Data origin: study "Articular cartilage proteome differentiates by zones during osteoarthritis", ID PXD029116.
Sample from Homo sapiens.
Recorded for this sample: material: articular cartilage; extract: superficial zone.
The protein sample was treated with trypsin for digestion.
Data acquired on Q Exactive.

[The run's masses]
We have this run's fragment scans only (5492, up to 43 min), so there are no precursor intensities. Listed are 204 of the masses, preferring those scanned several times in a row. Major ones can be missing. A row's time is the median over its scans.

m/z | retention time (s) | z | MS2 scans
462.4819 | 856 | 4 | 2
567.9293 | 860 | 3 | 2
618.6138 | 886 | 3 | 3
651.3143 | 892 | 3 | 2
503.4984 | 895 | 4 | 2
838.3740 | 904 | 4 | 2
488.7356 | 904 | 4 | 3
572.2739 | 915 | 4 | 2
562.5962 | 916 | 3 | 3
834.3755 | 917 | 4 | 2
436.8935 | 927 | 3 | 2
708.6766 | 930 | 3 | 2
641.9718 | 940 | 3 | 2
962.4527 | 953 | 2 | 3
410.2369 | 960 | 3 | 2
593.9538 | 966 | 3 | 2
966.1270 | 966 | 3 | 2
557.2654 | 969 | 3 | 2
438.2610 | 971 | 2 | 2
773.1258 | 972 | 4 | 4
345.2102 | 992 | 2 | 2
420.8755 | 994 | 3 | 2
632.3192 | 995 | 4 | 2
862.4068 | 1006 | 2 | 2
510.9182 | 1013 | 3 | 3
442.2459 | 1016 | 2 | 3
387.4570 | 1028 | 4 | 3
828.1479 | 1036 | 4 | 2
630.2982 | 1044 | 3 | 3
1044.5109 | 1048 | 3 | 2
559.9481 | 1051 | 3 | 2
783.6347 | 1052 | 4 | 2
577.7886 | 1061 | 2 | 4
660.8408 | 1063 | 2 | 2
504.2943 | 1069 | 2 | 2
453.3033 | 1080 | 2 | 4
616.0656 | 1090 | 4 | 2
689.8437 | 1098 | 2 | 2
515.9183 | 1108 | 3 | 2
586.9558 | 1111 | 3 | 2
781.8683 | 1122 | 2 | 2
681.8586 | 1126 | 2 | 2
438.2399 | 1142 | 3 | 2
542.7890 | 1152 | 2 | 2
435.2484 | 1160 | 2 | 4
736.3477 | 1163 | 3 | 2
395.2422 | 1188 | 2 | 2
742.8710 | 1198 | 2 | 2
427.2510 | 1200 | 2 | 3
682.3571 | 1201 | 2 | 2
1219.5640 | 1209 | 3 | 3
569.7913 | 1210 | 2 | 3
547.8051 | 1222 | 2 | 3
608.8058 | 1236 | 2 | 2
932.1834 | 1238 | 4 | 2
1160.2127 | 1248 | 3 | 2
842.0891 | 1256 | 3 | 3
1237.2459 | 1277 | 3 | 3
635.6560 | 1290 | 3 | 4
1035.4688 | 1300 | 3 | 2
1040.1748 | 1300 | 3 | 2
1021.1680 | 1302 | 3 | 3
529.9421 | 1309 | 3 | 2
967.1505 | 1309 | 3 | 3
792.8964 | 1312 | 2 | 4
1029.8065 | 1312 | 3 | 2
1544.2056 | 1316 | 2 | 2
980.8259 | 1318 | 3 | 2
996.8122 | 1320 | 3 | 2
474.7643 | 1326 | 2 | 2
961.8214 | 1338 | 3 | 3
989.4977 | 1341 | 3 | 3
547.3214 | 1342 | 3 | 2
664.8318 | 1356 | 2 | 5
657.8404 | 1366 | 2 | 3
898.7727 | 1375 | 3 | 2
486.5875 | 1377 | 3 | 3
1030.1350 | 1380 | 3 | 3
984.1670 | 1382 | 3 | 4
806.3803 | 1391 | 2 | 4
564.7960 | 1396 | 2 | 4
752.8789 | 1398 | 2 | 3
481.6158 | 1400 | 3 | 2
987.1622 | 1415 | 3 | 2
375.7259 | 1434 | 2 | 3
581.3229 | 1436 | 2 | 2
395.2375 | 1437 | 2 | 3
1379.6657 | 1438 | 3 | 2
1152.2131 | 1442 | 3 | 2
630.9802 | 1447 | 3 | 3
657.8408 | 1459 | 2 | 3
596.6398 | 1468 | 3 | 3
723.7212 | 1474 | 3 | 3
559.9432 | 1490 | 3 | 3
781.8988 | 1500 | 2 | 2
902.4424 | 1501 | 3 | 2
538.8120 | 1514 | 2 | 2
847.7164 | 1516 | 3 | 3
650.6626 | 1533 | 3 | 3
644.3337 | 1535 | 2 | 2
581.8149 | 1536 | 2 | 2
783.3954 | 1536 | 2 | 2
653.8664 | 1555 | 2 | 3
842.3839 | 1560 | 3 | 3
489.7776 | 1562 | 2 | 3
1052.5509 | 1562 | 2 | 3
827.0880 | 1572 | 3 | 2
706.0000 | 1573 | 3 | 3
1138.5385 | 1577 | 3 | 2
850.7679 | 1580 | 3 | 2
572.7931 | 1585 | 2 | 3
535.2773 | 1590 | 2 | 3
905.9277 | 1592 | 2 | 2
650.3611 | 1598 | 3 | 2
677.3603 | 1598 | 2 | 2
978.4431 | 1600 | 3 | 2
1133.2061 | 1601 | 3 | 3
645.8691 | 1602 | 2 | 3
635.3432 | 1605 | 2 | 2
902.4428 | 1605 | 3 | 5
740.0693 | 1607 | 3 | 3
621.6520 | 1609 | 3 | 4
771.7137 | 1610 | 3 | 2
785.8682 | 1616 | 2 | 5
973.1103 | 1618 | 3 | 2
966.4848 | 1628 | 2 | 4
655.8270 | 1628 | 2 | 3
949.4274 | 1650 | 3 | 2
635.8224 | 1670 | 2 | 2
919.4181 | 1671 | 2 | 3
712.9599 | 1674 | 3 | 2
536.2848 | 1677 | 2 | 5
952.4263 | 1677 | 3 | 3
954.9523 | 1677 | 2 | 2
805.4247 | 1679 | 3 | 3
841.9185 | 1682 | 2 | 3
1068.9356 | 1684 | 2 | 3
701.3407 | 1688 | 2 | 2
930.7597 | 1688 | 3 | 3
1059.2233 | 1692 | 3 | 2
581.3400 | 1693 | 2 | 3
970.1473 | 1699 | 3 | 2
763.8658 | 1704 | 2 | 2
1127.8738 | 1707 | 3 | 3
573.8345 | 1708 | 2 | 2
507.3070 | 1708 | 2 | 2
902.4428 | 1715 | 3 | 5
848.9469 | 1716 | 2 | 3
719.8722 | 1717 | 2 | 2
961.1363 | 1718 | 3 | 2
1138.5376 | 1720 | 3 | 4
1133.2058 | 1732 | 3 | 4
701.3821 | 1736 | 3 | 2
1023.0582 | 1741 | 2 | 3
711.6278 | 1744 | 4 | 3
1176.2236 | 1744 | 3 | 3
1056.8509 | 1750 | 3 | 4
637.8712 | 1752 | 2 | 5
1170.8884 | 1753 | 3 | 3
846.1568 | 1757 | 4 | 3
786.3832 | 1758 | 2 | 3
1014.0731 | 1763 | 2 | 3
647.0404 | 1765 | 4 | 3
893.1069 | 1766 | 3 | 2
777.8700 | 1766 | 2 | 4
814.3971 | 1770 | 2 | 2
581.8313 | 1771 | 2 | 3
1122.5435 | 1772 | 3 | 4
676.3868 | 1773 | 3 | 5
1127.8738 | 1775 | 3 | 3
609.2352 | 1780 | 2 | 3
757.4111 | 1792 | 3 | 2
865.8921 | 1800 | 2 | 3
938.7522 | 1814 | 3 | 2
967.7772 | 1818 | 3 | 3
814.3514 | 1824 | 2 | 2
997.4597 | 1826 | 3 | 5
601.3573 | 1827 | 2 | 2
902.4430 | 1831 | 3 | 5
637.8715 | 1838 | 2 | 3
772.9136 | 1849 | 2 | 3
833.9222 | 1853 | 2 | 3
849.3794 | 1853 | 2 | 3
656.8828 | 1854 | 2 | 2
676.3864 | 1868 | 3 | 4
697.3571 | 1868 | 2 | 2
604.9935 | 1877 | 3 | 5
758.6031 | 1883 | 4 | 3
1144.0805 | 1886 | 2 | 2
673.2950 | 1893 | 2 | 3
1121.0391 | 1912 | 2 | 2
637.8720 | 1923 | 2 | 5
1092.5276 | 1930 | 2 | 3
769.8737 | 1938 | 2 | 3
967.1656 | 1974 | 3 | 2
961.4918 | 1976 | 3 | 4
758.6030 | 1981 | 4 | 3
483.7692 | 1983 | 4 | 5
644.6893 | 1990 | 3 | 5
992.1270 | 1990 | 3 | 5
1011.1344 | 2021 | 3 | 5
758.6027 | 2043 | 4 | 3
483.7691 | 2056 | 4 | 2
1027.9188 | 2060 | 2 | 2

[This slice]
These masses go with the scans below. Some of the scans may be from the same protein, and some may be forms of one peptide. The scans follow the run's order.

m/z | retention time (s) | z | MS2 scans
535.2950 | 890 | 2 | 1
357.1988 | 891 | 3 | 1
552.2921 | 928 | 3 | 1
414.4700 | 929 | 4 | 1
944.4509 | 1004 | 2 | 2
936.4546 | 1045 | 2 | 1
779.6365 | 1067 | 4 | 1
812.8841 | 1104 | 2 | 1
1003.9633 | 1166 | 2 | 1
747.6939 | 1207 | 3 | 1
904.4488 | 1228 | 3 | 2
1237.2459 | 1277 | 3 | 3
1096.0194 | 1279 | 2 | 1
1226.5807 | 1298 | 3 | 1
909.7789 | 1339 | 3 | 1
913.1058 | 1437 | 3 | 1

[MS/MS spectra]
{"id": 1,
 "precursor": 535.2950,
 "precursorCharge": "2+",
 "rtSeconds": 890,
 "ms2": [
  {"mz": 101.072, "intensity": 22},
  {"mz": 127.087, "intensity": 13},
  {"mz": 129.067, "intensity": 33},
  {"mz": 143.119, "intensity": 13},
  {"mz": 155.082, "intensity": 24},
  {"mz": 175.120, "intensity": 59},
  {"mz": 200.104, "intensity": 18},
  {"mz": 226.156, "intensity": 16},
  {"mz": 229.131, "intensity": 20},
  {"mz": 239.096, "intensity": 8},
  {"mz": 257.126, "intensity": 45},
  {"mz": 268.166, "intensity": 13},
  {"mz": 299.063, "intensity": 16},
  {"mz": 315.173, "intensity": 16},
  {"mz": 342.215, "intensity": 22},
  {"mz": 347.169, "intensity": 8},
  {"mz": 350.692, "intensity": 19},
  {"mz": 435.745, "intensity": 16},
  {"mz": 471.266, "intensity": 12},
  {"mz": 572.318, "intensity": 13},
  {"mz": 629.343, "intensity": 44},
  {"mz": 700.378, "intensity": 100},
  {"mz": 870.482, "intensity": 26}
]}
Assignment: GAAGIAGPKGDR (99%)
Source protein: Collagen alpha-1(II) chain (COL2A1, P02458)
Fragment matches:
175.120 y1
347.169 y3
572.318 y5
629.343 y6
315.173 y6++
700.378 y7
350.692 y7++
870.482 y9
435.745 y9++
471.266 y10++
129.067 b2
200.104 b3
257.126 b4
101.072 a2
229.131 a4
127.087 internal-GP-CO
155.082 internal-GP
226.156 internal-PK

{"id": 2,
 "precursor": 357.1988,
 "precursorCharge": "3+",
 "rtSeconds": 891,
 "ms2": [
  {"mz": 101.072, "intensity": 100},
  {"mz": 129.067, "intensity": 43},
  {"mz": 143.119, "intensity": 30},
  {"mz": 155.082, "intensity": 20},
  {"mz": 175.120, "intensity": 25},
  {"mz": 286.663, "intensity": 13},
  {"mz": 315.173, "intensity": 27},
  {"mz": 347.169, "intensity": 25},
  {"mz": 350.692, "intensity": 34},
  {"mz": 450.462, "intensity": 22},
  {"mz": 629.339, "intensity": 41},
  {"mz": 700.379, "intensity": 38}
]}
The same neutral mass as scan 1, at another charge and at about the same time. Recurring here: that scan's b2, y1, y3, y6, y6++, y7 and y7++.
Assignment: GAAGIAGPKGDR (99%)
Source protein: Collagen alpha-1(II) chain (COL2A1, P02458)
Fragment matches:
175.120 y1
347.169 y3
286.663 y5++
629.339 y6
315.173 y6++
700.379 y7
350.692 y7++
129.067 b2
101.072 a2
155.082 internal-GP

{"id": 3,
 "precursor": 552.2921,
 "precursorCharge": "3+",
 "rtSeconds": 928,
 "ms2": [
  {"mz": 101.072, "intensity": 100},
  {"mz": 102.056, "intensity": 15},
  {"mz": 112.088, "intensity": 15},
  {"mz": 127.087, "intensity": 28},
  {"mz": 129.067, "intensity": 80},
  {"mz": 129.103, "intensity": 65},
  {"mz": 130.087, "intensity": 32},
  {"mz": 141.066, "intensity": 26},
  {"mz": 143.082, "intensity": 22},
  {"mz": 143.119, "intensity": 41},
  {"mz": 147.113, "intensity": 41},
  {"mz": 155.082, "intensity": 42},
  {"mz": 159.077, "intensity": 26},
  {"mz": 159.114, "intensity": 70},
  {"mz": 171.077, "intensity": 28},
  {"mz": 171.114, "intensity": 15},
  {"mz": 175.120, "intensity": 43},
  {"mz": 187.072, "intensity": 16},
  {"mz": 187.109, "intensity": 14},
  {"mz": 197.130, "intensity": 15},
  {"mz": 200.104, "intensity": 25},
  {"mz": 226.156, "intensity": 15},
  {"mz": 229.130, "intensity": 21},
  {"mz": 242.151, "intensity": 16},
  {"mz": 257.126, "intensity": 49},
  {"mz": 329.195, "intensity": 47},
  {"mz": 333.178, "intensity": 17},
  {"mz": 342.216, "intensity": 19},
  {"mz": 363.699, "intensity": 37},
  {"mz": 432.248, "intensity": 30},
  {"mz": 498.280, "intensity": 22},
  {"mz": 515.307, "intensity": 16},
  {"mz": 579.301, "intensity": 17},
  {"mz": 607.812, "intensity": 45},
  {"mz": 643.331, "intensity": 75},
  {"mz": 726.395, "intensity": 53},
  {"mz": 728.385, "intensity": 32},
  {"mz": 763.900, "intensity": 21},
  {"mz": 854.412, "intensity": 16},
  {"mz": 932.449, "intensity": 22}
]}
Compared with scan 1, the neutral mass is about 585.28 Da heavier. Recurring here: scan 1's b2, b3 and b4. Shifted by that mass, divided by the ion's charge: scan 1's y3 to 932.449 (y9 here), y6++ to 607.812 (y12++ here), y7++ to 643.331 (y13++ here), y9++ to 728.385 (y15++ here), y10++ to 763.900 (y16++ here).
Assignment: GAAGIAGPKGDRGDVGEK (99%)
Source protein: Collagen alpha-1(II) chain (COL2A1, P02458)
Fragment matches:
147.113 y1
333.178 y3
432.248 y4
932.449 y9
579.301 y11++
607.812 y12++
643.331 y13++
728.385 y15++
763.900 y16++
129.067 b2
200.104 b3
257.126 b4
129.103 y1-H2O
130.087 y1-NH3
101.072 a2
229.130 a4
127.087 internal-GP-CO
143.082 internal-AA
143.119 internal-GI-CO
155.082 internal-GP
159.077 internal-GE-CO
171.114 internal-GI
187.072 internal-GE
226.156 internal-PK
242.151 internal-AGI
102.056 immonium E
112.088 immonium R-NH3

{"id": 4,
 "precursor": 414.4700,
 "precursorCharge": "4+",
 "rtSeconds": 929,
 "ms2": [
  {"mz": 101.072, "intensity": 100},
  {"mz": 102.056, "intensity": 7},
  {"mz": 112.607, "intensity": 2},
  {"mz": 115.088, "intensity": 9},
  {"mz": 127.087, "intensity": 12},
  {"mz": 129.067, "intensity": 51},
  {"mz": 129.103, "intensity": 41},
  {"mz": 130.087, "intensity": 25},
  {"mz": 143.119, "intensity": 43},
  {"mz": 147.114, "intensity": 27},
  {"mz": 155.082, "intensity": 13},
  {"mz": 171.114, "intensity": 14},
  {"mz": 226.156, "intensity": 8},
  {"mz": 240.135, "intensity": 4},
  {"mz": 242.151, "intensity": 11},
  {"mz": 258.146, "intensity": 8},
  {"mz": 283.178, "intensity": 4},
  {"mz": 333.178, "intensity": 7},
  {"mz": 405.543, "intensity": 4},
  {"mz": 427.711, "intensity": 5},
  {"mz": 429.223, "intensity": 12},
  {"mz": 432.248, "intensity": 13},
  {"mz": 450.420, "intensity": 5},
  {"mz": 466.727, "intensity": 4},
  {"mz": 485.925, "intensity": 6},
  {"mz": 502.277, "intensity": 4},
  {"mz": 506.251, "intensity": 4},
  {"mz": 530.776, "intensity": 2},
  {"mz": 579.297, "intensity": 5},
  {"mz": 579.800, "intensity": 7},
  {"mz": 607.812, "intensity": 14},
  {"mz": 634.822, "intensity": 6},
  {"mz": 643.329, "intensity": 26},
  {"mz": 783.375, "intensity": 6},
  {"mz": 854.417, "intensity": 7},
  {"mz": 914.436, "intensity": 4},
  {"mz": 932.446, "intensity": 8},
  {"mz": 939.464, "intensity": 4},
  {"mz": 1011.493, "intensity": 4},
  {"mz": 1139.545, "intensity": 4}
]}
Same neutral mass as scan 3, at another charge and at about the same time. Recurring here: scan 3's b2, y1, y3, y4, y9, y11++, y12++ and y13++.
Assignment: GAAGIAGPKGDRGDVGEK (99%)
Source protein: Collagen alpha-1(II) chain (COL2A1, P02458)
Fragment matches:
147.114 y1
333.178 y3
432.248 y4
932.446 y9
466.727 y9++
530.776 y10++
579.297 y11++
607.812 y12++
405.543 y12+++
643.329 y13++
429.223 y13+++
485.925 y15+++
129.067 b2
129.103 y1-H2O
130.087 y1-NH3
258.146 y2-H2O
914.436 y9-H2O
634.822 y13-NH3++
101.072 a2
127.087 internal-GP-CO
143.119 internal-GI-CO
155.082 internal-GP
171.114 internal-GI
226.156 internal-PK
242.151 internal-AGI
283.178 internal-GPK
102.056 immonium E

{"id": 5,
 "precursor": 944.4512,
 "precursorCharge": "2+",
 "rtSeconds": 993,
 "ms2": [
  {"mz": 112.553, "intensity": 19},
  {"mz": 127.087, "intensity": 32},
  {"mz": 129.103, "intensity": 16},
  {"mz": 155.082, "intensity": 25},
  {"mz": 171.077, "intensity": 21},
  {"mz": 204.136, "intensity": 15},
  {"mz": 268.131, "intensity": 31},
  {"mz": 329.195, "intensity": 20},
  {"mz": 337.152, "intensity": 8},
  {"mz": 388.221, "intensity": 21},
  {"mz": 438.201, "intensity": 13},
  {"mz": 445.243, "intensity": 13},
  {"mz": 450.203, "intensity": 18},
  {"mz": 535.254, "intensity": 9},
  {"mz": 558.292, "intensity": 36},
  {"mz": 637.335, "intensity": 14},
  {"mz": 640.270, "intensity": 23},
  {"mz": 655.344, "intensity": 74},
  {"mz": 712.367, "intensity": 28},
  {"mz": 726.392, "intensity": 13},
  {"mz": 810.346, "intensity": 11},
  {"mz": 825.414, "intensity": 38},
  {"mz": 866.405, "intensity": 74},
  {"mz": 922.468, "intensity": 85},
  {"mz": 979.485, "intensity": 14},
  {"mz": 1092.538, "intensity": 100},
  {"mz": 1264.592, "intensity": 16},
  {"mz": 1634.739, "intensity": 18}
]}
Assignment: VGPP[Oxidation]GSNGNP[Oxidation]GPP[Oxidation]GPP[Oxidation]GPSGK (65%)
Source protein: Collagen alpha-1(II) chain (COL2A1, P02458), if the peptide is right
Fragment matches:
204.136 y2
388.221 y4
445.243 y5
558.292 y6
655.344 y7
712.367 y8
825.414 y9
922.468 y10
979.485 y11
1092.538 y12
1634.739 y18
866.405 y19++
637.335 y7-H2O
129.103 a2
127.087 internal-GP-CO
155.082 internal-GP
171.077 internal-P[Oxidation]G
268.131 internal-GPP[Oxidation]
438.201 internal-P[Oxidation]GPP[Oxidation]G
535.254 internal-P[Oxidation]GPP[Oxidation]GP

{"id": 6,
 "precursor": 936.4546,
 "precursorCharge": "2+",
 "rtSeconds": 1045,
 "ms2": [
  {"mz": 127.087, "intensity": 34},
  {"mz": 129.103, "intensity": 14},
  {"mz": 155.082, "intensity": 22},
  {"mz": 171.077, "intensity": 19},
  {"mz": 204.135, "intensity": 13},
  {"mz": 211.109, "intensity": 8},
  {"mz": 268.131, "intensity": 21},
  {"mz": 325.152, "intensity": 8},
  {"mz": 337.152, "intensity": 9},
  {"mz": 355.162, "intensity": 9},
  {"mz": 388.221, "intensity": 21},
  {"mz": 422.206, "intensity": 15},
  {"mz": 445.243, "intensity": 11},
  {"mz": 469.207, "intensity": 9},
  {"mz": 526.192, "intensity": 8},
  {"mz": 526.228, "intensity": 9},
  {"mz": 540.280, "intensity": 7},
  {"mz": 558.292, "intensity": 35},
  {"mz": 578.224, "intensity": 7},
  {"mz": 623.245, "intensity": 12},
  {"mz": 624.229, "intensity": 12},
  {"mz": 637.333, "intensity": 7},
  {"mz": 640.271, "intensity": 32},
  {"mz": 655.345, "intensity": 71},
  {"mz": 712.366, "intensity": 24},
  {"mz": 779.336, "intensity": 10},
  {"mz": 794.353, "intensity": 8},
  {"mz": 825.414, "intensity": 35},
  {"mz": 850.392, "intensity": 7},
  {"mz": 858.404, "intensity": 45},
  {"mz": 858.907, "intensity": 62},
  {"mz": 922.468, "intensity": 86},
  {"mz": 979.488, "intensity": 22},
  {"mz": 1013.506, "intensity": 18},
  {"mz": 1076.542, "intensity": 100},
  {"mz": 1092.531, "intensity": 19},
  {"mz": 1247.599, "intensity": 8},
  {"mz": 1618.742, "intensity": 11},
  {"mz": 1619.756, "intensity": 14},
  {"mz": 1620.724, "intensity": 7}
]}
Assignment: VGPP[Oxidation]GSNGNPGPP[Oxidation]GPP[Oxidation]GPSGK (70%)
Source protein: Collagen alpha-1(II) chain (COL2A1, P02458), if the peptide is right
Fragment matches:
204.135 y2
388.221 y4
445.243 y5
558.292 y6
655.345 y7
712.366 y8
825.414 y9
922.468 y10
979.488 y11
1076.542 y12
1247.599 y14
1618.742 y18
858.404 y19++
540.280 y6-H2O
637.333 y7-H2O
779.336 b9-NH3
129.103 a2
127.087 internal-GP-CO
155.082 internal-GP
171.077 internal-P[Oxidation]G
211.109 internal-PP[Oxidation]
268.131 internal-GPP[Oxidation]
325.152 internal-GPP[Oxidation]G
355.162 internal-PP[Oxidation]GS
422.206 internal-PGPP[Oxidation]G
469.207 internal-PP[Oxidation]GSN
526.228 internal-PP[Oxidation]GSNG
858.907 y19++ M+1
1619.756 y18 M+1

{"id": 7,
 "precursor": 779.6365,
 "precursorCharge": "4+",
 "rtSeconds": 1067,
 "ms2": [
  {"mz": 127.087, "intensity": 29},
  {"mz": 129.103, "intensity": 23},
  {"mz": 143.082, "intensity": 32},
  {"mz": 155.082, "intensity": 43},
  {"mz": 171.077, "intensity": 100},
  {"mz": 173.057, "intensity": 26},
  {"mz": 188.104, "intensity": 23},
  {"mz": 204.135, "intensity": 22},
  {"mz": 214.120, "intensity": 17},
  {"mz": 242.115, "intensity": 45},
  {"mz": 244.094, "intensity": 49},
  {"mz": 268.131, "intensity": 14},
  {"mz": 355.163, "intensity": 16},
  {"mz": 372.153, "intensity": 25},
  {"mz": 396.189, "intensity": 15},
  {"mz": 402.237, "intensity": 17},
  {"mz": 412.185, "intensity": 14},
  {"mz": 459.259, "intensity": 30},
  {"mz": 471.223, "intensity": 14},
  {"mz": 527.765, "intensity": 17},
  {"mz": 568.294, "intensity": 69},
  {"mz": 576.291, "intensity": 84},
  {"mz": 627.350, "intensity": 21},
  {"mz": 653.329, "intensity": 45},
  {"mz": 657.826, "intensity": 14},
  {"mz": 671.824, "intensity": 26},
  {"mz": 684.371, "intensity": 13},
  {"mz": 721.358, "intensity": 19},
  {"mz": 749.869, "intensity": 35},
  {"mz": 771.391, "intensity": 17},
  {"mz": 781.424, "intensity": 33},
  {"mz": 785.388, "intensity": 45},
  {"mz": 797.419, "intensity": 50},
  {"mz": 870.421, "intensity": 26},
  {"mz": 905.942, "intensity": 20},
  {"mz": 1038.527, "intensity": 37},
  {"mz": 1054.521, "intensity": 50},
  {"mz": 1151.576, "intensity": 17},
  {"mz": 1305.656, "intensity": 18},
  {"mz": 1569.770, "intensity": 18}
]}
Assignment: DGAAGVKGDRGETGAVGAP[Oxidation]GAPGPP[Oxidation]GSP[Oxidation]GPAGPTGK (70%)
Source protein: Collagen alpha-1(II) chain (COL2A1, P02458), if the peptide is right
Fragment matches:
204.135 y2
402.237 y4
459.259 y5
627.350 y7
684.371 y8
797.419 y9
1054.521 y12
527.765 y12++
1151.576 y13
576.291 y13++
1305.656 y15
653.329 y15++
173.057 b2
244.094 b3
372.153 b5
471.223 b6
671.824 b15++
721.358 b16++
749.869 b17++
1569.770 b18
785.388 b18++
870.421 b20++
905.942 b21++
129.103 y1-H2O
127.087 internal-PG-CO
143.082 internal-AA
155.082 internal-PG
171.077 internal-P[Oxidation]G
242.115 internal-GAP[Oxidation]
268.131 internal-GPP[Oxidation]
355.163 internal-PP[Oxidation]GS
396.189 internal-P[Oxidation]GAPG

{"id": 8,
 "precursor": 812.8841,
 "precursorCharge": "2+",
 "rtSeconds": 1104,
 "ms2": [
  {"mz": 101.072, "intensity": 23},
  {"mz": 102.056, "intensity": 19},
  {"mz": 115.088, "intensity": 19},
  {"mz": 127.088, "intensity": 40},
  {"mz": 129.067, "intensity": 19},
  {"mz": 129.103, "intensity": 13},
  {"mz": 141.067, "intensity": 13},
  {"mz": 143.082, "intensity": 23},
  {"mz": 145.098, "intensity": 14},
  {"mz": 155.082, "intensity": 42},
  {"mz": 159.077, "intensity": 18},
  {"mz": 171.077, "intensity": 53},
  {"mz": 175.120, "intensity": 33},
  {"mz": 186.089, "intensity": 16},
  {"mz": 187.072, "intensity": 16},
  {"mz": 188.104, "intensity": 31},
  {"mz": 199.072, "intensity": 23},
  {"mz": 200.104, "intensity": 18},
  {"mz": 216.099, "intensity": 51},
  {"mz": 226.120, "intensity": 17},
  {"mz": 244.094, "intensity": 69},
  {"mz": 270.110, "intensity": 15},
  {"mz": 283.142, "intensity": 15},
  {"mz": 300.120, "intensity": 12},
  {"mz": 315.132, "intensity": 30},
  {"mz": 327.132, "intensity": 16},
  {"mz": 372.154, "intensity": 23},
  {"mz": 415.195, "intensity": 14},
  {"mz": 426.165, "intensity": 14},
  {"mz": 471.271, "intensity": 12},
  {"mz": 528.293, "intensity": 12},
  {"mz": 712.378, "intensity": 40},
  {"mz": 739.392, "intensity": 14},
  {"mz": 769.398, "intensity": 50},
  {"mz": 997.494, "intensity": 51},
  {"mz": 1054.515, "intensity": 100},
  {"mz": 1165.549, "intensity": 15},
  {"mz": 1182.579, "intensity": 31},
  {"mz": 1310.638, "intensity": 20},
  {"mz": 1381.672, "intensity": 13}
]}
Assignment: [Carbamidomethyl]-GEAGAQGPMGPSGPAGAR (60%)
Source protein: Collagen alpha-1(II) chain (COL2A1, P02458), if the peptide is right
Fragment matches:
175.120 y1
471.271 y5
528.293 y6
712.378 y8
769.398 y9
997.494 y11
1054.515 y12
1182.579 y13
1310.638 y15
1381.672 y16
244.094 b2
315.132 b3
372.154 b4
1165.549 y13-NH3
216.099 a2
127.088 internal-GP-CO
129.067 internal-AG
155.082 internal-GP
186.089 internal-QG
200.104 internal-AQ
226.120 internal-GPA
283.142 internal-QGP
101.072 immonium Q
102.056 immonium E

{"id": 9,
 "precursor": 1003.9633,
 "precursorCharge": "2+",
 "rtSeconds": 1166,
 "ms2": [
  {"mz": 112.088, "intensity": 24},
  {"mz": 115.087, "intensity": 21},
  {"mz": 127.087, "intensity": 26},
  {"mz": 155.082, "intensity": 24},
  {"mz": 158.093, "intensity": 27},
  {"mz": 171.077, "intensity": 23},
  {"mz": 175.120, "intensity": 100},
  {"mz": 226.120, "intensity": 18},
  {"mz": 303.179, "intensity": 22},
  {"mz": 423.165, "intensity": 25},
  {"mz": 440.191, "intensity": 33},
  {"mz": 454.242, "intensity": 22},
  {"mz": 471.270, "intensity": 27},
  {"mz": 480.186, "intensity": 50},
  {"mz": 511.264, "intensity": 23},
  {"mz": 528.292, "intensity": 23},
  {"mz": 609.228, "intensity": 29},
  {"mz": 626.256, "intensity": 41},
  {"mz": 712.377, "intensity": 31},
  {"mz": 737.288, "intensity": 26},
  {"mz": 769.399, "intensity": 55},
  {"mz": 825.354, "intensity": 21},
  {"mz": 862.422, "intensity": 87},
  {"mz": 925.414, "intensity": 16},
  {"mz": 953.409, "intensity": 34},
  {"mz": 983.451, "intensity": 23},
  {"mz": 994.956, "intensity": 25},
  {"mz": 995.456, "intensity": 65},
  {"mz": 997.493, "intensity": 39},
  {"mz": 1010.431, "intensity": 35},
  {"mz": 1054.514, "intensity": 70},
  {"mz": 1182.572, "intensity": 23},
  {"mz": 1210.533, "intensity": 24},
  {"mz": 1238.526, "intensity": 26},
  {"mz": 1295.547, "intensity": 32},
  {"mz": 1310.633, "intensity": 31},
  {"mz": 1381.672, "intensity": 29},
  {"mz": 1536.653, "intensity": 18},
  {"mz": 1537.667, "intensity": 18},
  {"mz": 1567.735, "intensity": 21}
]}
Assignment: [Gln->pyro-Glu]-QGDRGEAGAQGPMGPSGPAGAR (99%)
Source protein: Collagen alpha-1(II) chain (COL2A1, P02458)
Fragment matches:
175.120 y1
303.179 y3
471.270 y5
528.292 y6
712.377 y8
769.399 y9
997.493 y11
1054.514 y12
1182.572 y13
1310.633 y15
1381.672 y16
1567.735 y18
862.422 y19++
440.191 b4
626.256 b6
825.354 b9
953.409 b10
1010.431 b11
1238.526 b13
1295.547 b14
1536.653 b17
158.093 y1-NH3
454.242 y5-NH3
511.264 y6-NH3
423.165 b4-NH3
480.186 b5-NH3
609.228 b6-NH3
737.288 b8-NH3
925.414 a10
1210.533 a13
994.956 precursor-H2O++
995.456 precursor-NH3++
127.087 internal-GP-CO
155.082 internal-GP
226.120 internal-GPA
112.088 immonium R-NH3
1537.667 b17 M+1

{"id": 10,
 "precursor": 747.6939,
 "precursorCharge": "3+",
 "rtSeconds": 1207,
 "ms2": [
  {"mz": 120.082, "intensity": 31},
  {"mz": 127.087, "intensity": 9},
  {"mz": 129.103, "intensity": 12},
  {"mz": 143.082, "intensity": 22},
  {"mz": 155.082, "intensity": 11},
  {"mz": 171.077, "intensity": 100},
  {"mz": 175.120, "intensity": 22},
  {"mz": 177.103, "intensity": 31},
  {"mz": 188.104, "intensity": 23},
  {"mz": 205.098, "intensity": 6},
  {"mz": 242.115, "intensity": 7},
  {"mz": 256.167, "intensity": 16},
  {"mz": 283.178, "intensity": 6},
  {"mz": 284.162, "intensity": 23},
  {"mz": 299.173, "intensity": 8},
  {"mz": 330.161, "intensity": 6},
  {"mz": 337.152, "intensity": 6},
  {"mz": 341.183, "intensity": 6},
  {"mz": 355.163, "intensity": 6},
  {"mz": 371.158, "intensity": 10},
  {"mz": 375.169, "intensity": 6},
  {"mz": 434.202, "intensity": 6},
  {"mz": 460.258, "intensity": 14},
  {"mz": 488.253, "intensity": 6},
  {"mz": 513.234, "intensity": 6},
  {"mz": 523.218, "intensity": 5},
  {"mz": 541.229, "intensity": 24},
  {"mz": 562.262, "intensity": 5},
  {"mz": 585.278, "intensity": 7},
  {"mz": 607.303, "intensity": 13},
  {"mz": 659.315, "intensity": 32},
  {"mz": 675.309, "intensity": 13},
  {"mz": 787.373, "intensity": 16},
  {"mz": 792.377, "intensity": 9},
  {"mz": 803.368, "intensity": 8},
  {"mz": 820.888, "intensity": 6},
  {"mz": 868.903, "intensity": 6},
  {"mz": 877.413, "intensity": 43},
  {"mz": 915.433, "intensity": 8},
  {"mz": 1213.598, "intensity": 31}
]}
Assignment: GFP[Oxidation]GLP[Oxidation]GPSGEP[Oxidation]GKQGAPGASGDR (70%)
Source protein: Collagen alpha-1(II) chain (COL2A1, P02458), if the peptide is right
Fragment matches:
175.120 y1
434.202 y4
562.262 y6
659.315 y7
330.161 y7++
787.373 y9
915.433 y10
1213.598 y13
607.303 y13++
792.377 y17++
820.888 y18++
877.413 y19++
205.098 b2
375.169 b4
488.253 b5
868.903 y19-NH3++
177.103 a2
460.258 a5
127.087 internal-GP-CO
143.082 internal-P[Oxidation]G-CO
155.082 internal-GP
171.077 internal-P[Oxidation]G
242.115 internal-GPS
284.162 internal-P[Oxidation]GL
299.173 internal-P[Oxidation]GK
341.183 internal-GLP[Oxidation]G
355.163 internal-P[Oxidation]GPS
371.158 internal-PSGE
541.229 internal-P[Oxidation]GPSGE
120.082 immonium F

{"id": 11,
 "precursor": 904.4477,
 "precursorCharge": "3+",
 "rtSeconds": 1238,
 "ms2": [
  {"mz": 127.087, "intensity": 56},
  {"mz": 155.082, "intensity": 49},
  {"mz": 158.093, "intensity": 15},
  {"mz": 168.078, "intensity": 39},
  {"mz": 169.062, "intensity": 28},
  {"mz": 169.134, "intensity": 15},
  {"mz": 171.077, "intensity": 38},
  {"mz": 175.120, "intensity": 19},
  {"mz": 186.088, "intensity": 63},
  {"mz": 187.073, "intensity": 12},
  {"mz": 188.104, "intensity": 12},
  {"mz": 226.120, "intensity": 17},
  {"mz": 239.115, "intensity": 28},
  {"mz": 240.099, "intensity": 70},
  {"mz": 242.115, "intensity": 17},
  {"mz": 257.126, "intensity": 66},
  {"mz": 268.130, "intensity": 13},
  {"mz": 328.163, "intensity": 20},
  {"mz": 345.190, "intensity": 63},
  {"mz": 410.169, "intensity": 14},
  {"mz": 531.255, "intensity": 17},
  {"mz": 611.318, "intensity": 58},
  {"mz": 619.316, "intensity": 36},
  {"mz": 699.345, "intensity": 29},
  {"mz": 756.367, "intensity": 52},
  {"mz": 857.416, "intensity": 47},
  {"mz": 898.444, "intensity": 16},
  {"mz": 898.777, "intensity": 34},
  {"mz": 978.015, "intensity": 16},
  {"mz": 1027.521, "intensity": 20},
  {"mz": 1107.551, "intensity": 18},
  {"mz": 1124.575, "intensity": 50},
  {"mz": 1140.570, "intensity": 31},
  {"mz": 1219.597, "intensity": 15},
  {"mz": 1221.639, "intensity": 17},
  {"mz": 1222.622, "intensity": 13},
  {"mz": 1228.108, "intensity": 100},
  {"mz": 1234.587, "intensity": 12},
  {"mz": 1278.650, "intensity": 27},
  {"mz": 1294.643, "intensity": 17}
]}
Assignment: QGAP[Oxidation]GASGDRGPP[Oxidation]GPVGPPGLTGPAGEP[Oxidation]GR (30%); alternatively QGAP[Oxidation]GASGDRGPPGPVGPP[Oxidation]GLTGPAGEP[Oxidation]GR (5%)
Source protein: Collagen alpha-1(II) chain (COL2A1, P02458), if the peptide is right
Fragment matches for the leading candidate:
175.120 y1
345.190 y3
531.255 y5
699.345 y7
756.367 y8
857.416 y9
1027.521 y11
1124.575 y12
1221.639 y13
611.318 y13++
1278.650 y14
978.015 y21++
1107.551 y24++
1228.108 y27++
186.088 b2
257.126 b3
328.163 y3-NH3
1219.597 y27-NH3++
168.078 b2-H2O
169.062 b2-NH3
239.115 b3-H2O
240.099 b3-NH3
410.169 b5-NH3
158.093 a2
898.444 precursor-H2O+++
898.777 precursor-NH3+++
127.087 internal-GP-CO
155.082 internal-GP
171.077 internal-P[Oxidation]G
187.073 internal-GE
226.120 internal-GPA
242.115 internal-GAP[Oxidation]
268.130 internal-GPP[Oxidation]

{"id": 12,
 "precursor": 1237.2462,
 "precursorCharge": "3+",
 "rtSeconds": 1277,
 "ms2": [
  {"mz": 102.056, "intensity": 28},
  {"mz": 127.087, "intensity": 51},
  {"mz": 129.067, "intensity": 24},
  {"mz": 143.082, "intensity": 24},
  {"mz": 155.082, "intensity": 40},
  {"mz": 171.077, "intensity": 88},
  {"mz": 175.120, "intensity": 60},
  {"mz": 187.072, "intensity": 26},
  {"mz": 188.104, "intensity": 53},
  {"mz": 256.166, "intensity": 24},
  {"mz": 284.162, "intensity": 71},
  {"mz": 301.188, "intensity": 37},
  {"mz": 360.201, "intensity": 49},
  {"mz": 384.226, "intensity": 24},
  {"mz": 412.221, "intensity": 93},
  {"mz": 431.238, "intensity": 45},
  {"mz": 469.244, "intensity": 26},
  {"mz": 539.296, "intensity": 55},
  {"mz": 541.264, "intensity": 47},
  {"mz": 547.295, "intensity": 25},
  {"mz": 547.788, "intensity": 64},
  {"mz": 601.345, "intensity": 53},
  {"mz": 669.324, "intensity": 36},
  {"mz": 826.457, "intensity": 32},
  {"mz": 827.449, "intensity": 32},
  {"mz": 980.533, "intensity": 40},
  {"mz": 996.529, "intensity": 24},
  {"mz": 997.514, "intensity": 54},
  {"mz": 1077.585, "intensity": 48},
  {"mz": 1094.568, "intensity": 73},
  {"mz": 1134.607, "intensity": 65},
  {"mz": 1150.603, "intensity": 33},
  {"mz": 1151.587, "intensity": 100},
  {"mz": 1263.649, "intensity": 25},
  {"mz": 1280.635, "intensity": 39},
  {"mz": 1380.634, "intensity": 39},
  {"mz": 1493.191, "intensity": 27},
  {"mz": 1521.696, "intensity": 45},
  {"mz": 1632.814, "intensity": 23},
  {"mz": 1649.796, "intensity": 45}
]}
Assignment: AGEP[Oxidation]GLQGPAGP[Oxidation]P[Oxidation]GEKGEP[Oxidation]GDDGPSGAEGPPGPQGLAGQR (15%); alternatively AGEP[Oxidation]GLQGP[Oxidation]AGPP[Oxidation]GEKGEP[Oxidation]GDDGPSGAEGPPGPQGLAGQR (15%)
Source protein: Collagen alpha-1(II) chain (COL2A1, P02458), if the peptide is right
Fragment matches for the leading candidate:
175.120 y1
360.201 y3
431.238 y4
601.345 y6
826.457 y8
980.533 y10
1077.585 y11
539.296 y11++
1134.607 y12
1263.649 y13
1632.814 y18
129.067 b2
541.264 b6
669.324 b7
284.162 internal-P[Oxidation]GL
412.221 internal-P[Oxidation]GLQ
469.244 internal-P[Oxidation]GLQG
102.056 immonium E

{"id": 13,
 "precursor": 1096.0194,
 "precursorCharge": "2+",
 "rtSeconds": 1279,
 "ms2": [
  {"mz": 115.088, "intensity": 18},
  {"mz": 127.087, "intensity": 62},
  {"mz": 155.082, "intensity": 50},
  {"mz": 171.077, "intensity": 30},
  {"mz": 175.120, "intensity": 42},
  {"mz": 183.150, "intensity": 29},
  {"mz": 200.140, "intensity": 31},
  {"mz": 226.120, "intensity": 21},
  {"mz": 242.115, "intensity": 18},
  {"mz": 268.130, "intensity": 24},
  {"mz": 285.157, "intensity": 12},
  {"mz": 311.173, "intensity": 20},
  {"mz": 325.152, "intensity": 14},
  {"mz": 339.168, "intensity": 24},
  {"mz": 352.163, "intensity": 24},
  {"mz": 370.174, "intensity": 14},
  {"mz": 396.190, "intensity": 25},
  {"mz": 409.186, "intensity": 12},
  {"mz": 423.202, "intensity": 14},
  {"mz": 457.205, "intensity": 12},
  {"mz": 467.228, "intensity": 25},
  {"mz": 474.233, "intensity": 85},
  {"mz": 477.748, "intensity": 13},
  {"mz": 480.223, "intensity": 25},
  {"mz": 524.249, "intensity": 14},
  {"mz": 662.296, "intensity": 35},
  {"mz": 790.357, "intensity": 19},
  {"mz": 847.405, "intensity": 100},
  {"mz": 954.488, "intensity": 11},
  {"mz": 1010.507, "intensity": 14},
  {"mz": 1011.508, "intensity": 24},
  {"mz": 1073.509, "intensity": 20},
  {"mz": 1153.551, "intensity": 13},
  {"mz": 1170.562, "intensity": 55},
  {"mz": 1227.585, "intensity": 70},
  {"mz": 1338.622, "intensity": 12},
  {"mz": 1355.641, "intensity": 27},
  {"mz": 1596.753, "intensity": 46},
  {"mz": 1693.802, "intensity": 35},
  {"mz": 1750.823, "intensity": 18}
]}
Assignment: GASGPAGPP[Oxidation]GAQGPP[Oxidation]GLQGMP[Oxidation]GER (70%)
Source protein: Collagen alpha-1(II) chain (COL2A1, P02458), if the peptide is right
Fragment matches:
175.120 y1
474.233 y4
662.296 y6
790.357 y7
1073.509 y10
1170.562 y11
1227.585 y12
1355.641 y13
1596.753 y16
1693.802 y17
847.405 y17++
1750.823 y18
370.174 b5
457.205 y4-NH3
1338.622 y13-NH3
352.163 b5-H2O
423.202 b6-H2O
480.223 b7-H2O
127.087 internal-GP-CO
155.082 internal-GP
171.077 internal-P[Oxidation]G
226.120 internal-GPA
242.115 internal-SGP
268.130 internal-GPP[Oxidation]
325.152 internal-GPP[Oxidation]G
339.168 internal-AGPP[Oxidation]
396.190 internal-QGPP[Oxidation]
467.228 internal-PP[Oxidation]GAQ
524.249 internal-PP[Oxidation]GAQG

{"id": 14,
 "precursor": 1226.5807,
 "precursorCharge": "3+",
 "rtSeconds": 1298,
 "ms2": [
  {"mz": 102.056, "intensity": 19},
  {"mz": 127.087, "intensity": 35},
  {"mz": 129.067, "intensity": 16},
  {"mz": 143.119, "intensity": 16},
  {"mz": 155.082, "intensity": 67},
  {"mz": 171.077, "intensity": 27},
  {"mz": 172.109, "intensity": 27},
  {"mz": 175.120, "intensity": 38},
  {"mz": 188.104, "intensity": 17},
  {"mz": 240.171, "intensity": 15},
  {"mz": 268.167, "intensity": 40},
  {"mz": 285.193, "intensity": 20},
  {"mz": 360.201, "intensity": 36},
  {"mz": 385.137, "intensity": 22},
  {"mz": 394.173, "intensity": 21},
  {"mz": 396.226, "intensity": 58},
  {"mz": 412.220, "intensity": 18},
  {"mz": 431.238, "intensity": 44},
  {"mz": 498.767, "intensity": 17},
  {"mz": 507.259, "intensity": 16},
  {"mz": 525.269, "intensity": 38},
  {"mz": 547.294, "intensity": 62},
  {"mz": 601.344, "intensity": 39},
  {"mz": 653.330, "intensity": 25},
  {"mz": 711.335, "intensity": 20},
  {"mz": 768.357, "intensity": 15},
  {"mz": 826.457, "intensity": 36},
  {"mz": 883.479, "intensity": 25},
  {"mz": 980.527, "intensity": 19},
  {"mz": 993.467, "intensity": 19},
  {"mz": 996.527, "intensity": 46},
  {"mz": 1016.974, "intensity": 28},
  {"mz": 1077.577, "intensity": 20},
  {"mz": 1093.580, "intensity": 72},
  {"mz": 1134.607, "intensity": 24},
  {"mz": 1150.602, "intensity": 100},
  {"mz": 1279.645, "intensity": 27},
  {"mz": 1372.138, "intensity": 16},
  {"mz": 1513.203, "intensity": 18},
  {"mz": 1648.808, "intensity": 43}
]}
Assignment: AGEPGLQGPAGPP[Oxidation]GEKGEPGDDGPSGAEGPP[Oxidation]GPQGLAGQR (35%)
Source protein: Collagen alpha-1(II) chain (COL2A1, P02458), if the peptide is right
Fragment matches:
175.120 y1
360.201 y3
431.238 y4
601.344 y6
826.457 y8
883.479 y9
996.527 y10
498.767 y10++
1093.580 y11
547.294 y11++
1150.602 y12
1279.645 y13
1648.808 y18
1016.974 y22++
1372.138 y29++
1513.203 y33++
129.067 b2
525.269 b6
653.330 b7
394.173 b5-H2O
507.259 b6-H2O
127.087 internal-PG-CO
155.082 internal-PG
171.077 internal-P[Oxidation]G
268.167 internal-PGL
385.137 internal-PGDD
396.226 internal-PGLQ
412.220 internal-KGEP
102.056 immonium E

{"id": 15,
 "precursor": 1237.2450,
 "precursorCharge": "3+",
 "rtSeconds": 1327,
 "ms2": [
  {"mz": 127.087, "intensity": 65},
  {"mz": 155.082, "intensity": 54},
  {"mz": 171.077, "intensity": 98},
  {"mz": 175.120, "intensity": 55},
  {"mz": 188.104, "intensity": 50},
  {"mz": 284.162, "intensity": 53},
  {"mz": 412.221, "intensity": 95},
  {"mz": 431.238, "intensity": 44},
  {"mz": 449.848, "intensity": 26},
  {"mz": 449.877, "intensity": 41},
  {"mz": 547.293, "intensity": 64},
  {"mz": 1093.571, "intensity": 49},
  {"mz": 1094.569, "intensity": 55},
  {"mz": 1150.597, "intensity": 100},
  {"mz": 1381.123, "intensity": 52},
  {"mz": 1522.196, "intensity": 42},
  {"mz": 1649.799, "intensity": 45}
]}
Assignment: unknown

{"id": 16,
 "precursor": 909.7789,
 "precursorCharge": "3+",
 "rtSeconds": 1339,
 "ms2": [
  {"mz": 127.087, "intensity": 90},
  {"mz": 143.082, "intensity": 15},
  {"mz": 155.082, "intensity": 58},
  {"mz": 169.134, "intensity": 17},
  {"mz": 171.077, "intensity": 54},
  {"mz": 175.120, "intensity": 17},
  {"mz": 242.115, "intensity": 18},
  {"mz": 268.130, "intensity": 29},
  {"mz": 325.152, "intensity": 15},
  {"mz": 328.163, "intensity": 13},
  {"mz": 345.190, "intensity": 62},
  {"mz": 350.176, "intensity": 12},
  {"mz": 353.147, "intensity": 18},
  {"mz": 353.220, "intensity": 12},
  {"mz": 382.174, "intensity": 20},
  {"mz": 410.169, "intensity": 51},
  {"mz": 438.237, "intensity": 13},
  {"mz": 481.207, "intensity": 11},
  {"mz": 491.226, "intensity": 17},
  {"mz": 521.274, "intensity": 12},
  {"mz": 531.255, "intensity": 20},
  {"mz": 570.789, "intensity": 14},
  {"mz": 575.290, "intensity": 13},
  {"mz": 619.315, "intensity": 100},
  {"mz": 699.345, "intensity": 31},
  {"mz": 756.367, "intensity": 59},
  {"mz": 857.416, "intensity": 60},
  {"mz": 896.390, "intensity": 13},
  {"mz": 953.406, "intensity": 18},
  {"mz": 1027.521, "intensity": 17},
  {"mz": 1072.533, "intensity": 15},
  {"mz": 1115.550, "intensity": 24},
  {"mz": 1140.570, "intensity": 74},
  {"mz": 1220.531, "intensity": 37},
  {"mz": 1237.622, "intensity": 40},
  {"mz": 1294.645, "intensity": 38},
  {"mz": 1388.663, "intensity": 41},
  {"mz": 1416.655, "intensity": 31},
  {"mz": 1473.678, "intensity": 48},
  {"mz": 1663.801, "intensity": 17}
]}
Assignment: QGAP[Oxidation]GASGDRGPP[Oxidation]GPVGPP[Oxidation]GLTGPAGEP[Oxidation]GR (35%)
Source protein: Collagen alpha-1(II) chain (COL2A1, P02458), if the peptide is right
Fragment matches:
175.120 y1
345.190 y3
531.255 y5
699.345 y7
350.176 y7++
756.367 y8
857.416 y9
1027.521 y11
1140.570 y12
570.789 y12++
1237.622 y13
619.315 y13++
1294.645 y14
1115.550 y24++
328.163 y3-NH3
353.147 b4-NH3
410.169 b5-NH3
481.207 b6-NH3
896.390 b10-NH3
953.406 b11-NH3
1220.531 b14-NH3
1416.655 b16-NH3
1473.678 b17-NH3
127.087 internal-GP-CO
143.082 internal-P[Oxidation]G-CO
155.082 internal-GP
171.077 internal-P[Oxidation]G
242.115 internal-GAP[Oxidation]
268.130 internal-GPP[Oxidation]
325.152 internal-GPP[Oxidation]G
521.274 internal-PP[Oxidation]GPVG

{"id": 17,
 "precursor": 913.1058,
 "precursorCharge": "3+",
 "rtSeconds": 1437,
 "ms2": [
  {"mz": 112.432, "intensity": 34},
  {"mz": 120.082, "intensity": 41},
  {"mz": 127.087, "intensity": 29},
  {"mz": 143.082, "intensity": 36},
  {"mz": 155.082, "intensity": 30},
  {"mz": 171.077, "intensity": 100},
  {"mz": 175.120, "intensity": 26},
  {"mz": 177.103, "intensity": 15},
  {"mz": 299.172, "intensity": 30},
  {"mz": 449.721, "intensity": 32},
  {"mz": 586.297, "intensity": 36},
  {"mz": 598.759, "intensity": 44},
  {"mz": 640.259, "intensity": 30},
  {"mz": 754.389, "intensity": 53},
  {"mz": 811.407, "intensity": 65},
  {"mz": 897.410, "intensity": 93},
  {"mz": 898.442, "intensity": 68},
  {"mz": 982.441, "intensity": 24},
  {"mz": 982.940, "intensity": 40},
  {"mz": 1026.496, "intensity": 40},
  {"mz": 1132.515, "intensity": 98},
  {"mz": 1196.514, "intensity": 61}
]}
Assignment: GFTGLQGLP[Oxidation]GP[Oxidation]P[Oxidation]GPSGDQGASGPAGP[Oxidation]SGPR (10%); alternatively GFTGLQGLP[Oxidation]GP[Oxidation]P[Oxidation]GPSGDQGASGPAGPSGP[Oxidation]R (10%); alternatively GFTGLQGLP[Oxidation]GPP[Oxidation]GP[Oxidation]SGDQGASGPAGP[Oxidation]SGPR (10%); alternatively GFTGLQGLP[Oxidation]GPP[Oxidation]GP[Oxidation]SGDQGASGPAGPSGP[Oxidation]R (10%)
Source protein: Collagen alpha-1(II) chain (COL2A1, P02458), if the peptide is right
Fragment matches for the leading candidate:
175.120 y1
586.297 y6
754.389 y8
811.407 y9
898.442 y10
449.721 y10++
1026.496 y12
897.410 y20++
982.441 y22++
177.103 a2
127.087 internal-GP-CO
143.082 internal-P[Oxidation]G-CO
155.082 internal-GP
171.077 internal-P[Oxidation]G
299.172 internal-GLQ
120.082 immonium F
982.940 y22++ M+1

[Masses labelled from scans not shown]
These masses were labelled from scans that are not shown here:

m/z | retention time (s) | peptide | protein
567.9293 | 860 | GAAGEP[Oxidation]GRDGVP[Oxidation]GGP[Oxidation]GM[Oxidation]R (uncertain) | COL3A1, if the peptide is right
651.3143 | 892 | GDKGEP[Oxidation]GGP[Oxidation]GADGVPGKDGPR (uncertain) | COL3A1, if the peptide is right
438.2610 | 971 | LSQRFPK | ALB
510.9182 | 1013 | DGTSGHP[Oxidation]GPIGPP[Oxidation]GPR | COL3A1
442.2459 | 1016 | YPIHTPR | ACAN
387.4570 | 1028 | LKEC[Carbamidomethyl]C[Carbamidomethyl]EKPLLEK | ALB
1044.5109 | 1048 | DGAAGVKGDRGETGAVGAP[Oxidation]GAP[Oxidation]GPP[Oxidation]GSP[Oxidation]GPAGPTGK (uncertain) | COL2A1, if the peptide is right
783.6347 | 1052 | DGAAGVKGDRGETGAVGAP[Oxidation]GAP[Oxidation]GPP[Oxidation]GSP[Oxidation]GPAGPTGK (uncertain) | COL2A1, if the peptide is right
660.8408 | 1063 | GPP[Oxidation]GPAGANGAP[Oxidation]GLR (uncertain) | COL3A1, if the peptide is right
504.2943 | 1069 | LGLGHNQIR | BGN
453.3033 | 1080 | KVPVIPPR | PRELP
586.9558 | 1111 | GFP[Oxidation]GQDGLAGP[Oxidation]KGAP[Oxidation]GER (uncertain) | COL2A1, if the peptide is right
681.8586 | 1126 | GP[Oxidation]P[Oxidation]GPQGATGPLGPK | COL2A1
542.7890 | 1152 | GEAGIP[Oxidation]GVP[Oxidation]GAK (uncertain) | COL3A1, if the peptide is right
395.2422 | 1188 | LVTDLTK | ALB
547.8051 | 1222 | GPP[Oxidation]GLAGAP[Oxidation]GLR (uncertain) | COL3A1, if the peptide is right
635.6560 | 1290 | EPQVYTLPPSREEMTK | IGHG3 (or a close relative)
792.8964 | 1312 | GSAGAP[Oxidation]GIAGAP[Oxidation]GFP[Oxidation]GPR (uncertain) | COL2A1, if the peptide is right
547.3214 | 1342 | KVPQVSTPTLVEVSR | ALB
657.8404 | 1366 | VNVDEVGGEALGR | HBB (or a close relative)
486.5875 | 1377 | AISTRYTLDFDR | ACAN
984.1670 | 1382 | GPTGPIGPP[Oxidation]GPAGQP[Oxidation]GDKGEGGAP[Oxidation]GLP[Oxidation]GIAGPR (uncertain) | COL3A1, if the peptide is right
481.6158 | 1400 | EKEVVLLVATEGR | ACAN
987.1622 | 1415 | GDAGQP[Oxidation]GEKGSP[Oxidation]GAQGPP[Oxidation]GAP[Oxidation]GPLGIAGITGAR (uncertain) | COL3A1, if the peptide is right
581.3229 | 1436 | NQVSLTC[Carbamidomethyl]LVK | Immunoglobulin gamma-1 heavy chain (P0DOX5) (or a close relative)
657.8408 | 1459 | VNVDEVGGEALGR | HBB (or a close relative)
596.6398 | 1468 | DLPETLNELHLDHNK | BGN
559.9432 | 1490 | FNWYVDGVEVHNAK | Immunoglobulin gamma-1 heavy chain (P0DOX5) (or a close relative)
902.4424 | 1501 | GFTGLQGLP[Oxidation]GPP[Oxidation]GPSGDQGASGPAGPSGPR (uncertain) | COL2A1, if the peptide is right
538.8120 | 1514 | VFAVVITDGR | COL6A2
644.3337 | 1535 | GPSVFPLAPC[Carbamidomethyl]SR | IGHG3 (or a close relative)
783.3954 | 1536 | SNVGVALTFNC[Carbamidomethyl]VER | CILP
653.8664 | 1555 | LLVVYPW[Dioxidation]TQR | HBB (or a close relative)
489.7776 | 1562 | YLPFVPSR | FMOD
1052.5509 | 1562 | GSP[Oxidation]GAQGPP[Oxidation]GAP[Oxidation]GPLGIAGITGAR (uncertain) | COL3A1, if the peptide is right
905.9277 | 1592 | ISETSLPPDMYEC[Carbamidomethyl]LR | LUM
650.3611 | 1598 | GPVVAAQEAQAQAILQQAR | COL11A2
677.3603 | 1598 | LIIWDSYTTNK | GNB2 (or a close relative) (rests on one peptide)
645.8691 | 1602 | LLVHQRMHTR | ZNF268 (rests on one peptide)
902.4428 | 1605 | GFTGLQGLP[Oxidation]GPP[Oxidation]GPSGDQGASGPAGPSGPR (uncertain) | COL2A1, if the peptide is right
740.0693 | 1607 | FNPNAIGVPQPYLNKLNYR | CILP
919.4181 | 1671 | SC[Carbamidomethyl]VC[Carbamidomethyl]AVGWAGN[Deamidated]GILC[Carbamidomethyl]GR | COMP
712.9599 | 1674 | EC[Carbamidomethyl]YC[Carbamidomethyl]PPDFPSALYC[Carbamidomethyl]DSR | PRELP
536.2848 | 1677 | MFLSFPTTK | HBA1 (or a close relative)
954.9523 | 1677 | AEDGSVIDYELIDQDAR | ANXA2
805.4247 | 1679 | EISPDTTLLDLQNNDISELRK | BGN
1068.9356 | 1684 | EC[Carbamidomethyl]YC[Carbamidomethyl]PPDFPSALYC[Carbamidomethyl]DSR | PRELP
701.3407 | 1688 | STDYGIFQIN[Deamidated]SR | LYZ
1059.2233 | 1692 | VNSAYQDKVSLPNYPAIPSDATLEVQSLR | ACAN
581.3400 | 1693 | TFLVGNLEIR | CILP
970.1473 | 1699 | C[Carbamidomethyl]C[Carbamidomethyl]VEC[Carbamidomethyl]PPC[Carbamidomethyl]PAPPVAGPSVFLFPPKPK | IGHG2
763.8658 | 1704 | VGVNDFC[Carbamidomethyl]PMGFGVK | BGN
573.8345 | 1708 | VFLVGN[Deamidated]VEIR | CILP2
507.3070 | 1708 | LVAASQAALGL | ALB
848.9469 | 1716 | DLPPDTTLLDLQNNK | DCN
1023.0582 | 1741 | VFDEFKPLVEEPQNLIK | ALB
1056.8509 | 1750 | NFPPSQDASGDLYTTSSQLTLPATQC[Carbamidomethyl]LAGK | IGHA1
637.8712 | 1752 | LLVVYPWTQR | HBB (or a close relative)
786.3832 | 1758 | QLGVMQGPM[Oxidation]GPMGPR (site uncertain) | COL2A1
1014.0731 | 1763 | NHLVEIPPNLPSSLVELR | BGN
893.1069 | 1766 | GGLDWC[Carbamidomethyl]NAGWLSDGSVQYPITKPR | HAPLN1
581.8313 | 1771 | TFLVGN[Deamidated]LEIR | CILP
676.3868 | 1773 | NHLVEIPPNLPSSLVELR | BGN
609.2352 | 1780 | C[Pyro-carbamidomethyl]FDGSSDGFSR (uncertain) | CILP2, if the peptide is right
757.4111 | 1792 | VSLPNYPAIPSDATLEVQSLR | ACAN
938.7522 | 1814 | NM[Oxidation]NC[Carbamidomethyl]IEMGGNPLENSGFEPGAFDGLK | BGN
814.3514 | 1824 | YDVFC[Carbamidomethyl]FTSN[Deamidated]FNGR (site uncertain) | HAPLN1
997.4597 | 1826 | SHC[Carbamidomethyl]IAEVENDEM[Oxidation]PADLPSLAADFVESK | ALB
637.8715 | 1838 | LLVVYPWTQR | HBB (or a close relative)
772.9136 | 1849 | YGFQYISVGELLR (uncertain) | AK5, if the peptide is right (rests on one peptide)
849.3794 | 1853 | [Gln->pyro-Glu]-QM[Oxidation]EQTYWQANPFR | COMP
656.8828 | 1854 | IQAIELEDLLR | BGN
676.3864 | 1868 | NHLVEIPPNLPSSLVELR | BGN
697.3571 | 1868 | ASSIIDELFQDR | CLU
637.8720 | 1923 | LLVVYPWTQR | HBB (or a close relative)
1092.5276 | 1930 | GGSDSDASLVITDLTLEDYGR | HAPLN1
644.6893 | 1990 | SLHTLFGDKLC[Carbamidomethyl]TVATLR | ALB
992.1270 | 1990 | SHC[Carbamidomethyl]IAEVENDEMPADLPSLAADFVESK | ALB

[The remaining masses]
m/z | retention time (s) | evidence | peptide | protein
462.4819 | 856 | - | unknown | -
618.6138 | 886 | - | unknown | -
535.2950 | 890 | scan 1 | GAAGIAGPKGDR | COL2A1
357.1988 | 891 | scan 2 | GAAGIAGPKGDR | COL2A1
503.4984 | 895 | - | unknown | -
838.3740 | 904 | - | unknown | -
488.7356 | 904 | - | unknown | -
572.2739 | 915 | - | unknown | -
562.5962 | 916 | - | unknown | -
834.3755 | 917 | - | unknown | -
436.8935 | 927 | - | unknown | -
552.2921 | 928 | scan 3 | GAAGIAGPKGDRGDVGEK | COL2A1
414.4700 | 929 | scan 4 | GAAGIAGPKGDRGDVGEK | COL2A1
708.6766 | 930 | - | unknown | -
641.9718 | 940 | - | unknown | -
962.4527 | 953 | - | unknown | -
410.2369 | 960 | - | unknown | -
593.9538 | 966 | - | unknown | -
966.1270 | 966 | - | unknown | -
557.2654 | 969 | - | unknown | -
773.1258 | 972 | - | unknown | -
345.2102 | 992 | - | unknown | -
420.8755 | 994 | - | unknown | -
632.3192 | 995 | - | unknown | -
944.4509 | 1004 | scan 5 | VGPP[Oxidation]GSNGNP[Oxidation]GPP[Oxidation]GPP[Oxidation]GPSGK (uncertain) | COL2A1, if the peptide is right
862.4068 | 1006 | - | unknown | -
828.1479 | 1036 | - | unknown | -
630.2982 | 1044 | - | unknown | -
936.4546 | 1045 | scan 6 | VGPP[Oxidation]GSNGNPGPP[Oxidation]GPP[Oxidation]GPSGK (uncertain) | COL2A1, if the peptide is right
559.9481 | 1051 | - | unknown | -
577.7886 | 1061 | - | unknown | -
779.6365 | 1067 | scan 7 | DGAAGVKGDRGETGAVGAP[Oxidation]GAPGPP[Oxidation]GSP[Oxidation]GPAGPTGK (uncertain) | COL2A1, if the peptide is right
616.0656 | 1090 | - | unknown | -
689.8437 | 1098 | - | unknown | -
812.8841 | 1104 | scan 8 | [Carbamidomethyl]-GEAGAQGPMGPSGPAGAR (uncertain) | COL2A1, if the peptide is right
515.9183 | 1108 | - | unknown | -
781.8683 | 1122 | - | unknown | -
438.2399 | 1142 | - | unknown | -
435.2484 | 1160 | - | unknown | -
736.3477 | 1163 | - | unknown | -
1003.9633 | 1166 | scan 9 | [Gln->pyro-Glu]-QGDRGEAGAQGPMGPSGPAGAR | COL2A1
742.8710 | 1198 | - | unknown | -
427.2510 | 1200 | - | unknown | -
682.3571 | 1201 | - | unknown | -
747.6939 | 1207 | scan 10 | GFP[Oxidation]GLP[Oxidation]GPSGEP[Oxidation]GKQGAPGASGDR (uncertain) | COL2A1, if the peptide is right
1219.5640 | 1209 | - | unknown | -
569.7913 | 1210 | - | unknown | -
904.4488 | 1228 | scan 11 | QGAP[Oxidation]GASGDRGPP[Oxidation]GPVGPPGLTGPAGEP[Oxidation]GR (only a guess) | COL2A1, if the peptide is right
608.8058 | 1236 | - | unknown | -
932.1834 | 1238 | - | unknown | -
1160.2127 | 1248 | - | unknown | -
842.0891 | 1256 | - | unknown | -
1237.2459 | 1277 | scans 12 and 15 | AGEP[Oxidation]GLQGPAGP[Oxidation]P[Oxidation]GEKGEP[Oxidation]GDDGPSGAEGPPGPQGLAGQR (only a guess) | COL2A1, if the peptide is right
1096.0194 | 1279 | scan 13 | GASGPAGPP[Oxidation]GAQGPP[Oxidation]GLQGMP[Oxidation]GER (uncertain) | COL2A1, if the peptide is right
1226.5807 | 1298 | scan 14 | AGEPGLQGPAGPP[Oxidation]GEKGEPGDDGPSGAEGPP[Oxidation]GPQGLAGQR (only a guess) | COL2A1, if the peptide is right
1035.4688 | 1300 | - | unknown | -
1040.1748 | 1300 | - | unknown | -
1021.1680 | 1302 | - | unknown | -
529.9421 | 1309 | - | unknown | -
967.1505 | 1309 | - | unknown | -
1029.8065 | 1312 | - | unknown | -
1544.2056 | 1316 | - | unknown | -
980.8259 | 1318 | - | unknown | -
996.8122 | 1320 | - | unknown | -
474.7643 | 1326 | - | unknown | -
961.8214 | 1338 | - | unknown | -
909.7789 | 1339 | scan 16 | QGAP[Oxidation]GASGDRGPP[Oxidation]GPVGPP[Oxidation]GLTGPAGEP[Oxidation]GR (only a guess) | COL2A1, if the peptide is right
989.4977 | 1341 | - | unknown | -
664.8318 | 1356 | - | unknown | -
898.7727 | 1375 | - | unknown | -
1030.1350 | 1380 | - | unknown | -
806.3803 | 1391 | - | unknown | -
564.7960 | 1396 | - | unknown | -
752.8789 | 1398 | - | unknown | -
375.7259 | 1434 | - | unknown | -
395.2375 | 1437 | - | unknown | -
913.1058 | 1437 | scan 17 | GFTGLQGLP[Oxidation]GP[Oxidation]P[Oxidation]GPSGDQGASGPAGP[Oxidation]SGPR (only a guess) | COL2A1, if the peptide is right
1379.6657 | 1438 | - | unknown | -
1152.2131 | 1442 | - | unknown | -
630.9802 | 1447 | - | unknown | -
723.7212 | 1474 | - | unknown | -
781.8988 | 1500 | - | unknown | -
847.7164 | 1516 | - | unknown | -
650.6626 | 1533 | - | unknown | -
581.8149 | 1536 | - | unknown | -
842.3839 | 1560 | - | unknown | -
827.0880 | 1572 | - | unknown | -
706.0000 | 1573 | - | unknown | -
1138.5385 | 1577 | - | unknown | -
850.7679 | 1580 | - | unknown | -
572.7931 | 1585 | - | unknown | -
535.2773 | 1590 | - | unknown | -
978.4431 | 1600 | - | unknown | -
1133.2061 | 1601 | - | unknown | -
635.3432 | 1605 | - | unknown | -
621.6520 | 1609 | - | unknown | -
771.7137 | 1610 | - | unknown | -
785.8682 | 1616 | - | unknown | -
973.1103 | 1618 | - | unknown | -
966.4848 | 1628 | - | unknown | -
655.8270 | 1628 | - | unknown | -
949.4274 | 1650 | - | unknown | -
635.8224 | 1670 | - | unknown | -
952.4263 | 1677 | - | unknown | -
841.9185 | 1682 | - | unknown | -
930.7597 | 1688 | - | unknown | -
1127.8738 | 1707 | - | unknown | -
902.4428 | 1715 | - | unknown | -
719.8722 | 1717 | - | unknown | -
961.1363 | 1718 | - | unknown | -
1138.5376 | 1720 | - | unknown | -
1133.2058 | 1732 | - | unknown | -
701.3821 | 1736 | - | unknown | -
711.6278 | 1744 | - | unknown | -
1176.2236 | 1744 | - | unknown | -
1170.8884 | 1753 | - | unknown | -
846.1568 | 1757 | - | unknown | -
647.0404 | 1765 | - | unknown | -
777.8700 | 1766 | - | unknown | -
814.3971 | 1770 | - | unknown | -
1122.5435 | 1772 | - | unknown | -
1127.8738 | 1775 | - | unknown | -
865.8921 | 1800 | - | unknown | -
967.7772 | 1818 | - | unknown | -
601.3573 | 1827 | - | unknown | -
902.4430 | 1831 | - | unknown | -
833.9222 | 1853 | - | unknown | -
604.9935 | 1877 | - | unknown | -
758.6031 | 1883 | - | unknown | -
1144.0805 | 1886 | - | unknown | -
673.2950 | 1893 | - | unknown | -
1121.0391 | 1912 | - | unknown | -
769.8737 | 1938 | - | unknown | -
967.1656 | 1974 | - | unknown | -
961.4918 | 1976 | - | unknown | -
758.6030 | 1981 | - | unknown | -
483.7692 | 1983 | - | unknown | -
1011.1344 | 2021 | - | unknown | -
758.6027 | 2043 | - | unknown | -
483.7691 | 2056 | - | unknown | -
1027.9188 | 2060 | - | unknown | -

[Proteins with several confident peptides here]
- Scans 1, 2, 3, 4 and 9: 3 peptides of Collagen alpha-1(II) chain (COL2A1, P02458). These scans cover residues 756-773 and 1085-1106 of its 1487 residues. Scans 5, 6, 7, 8, 10, 11, 12, 13, 14, 16 and 17 may belong here too.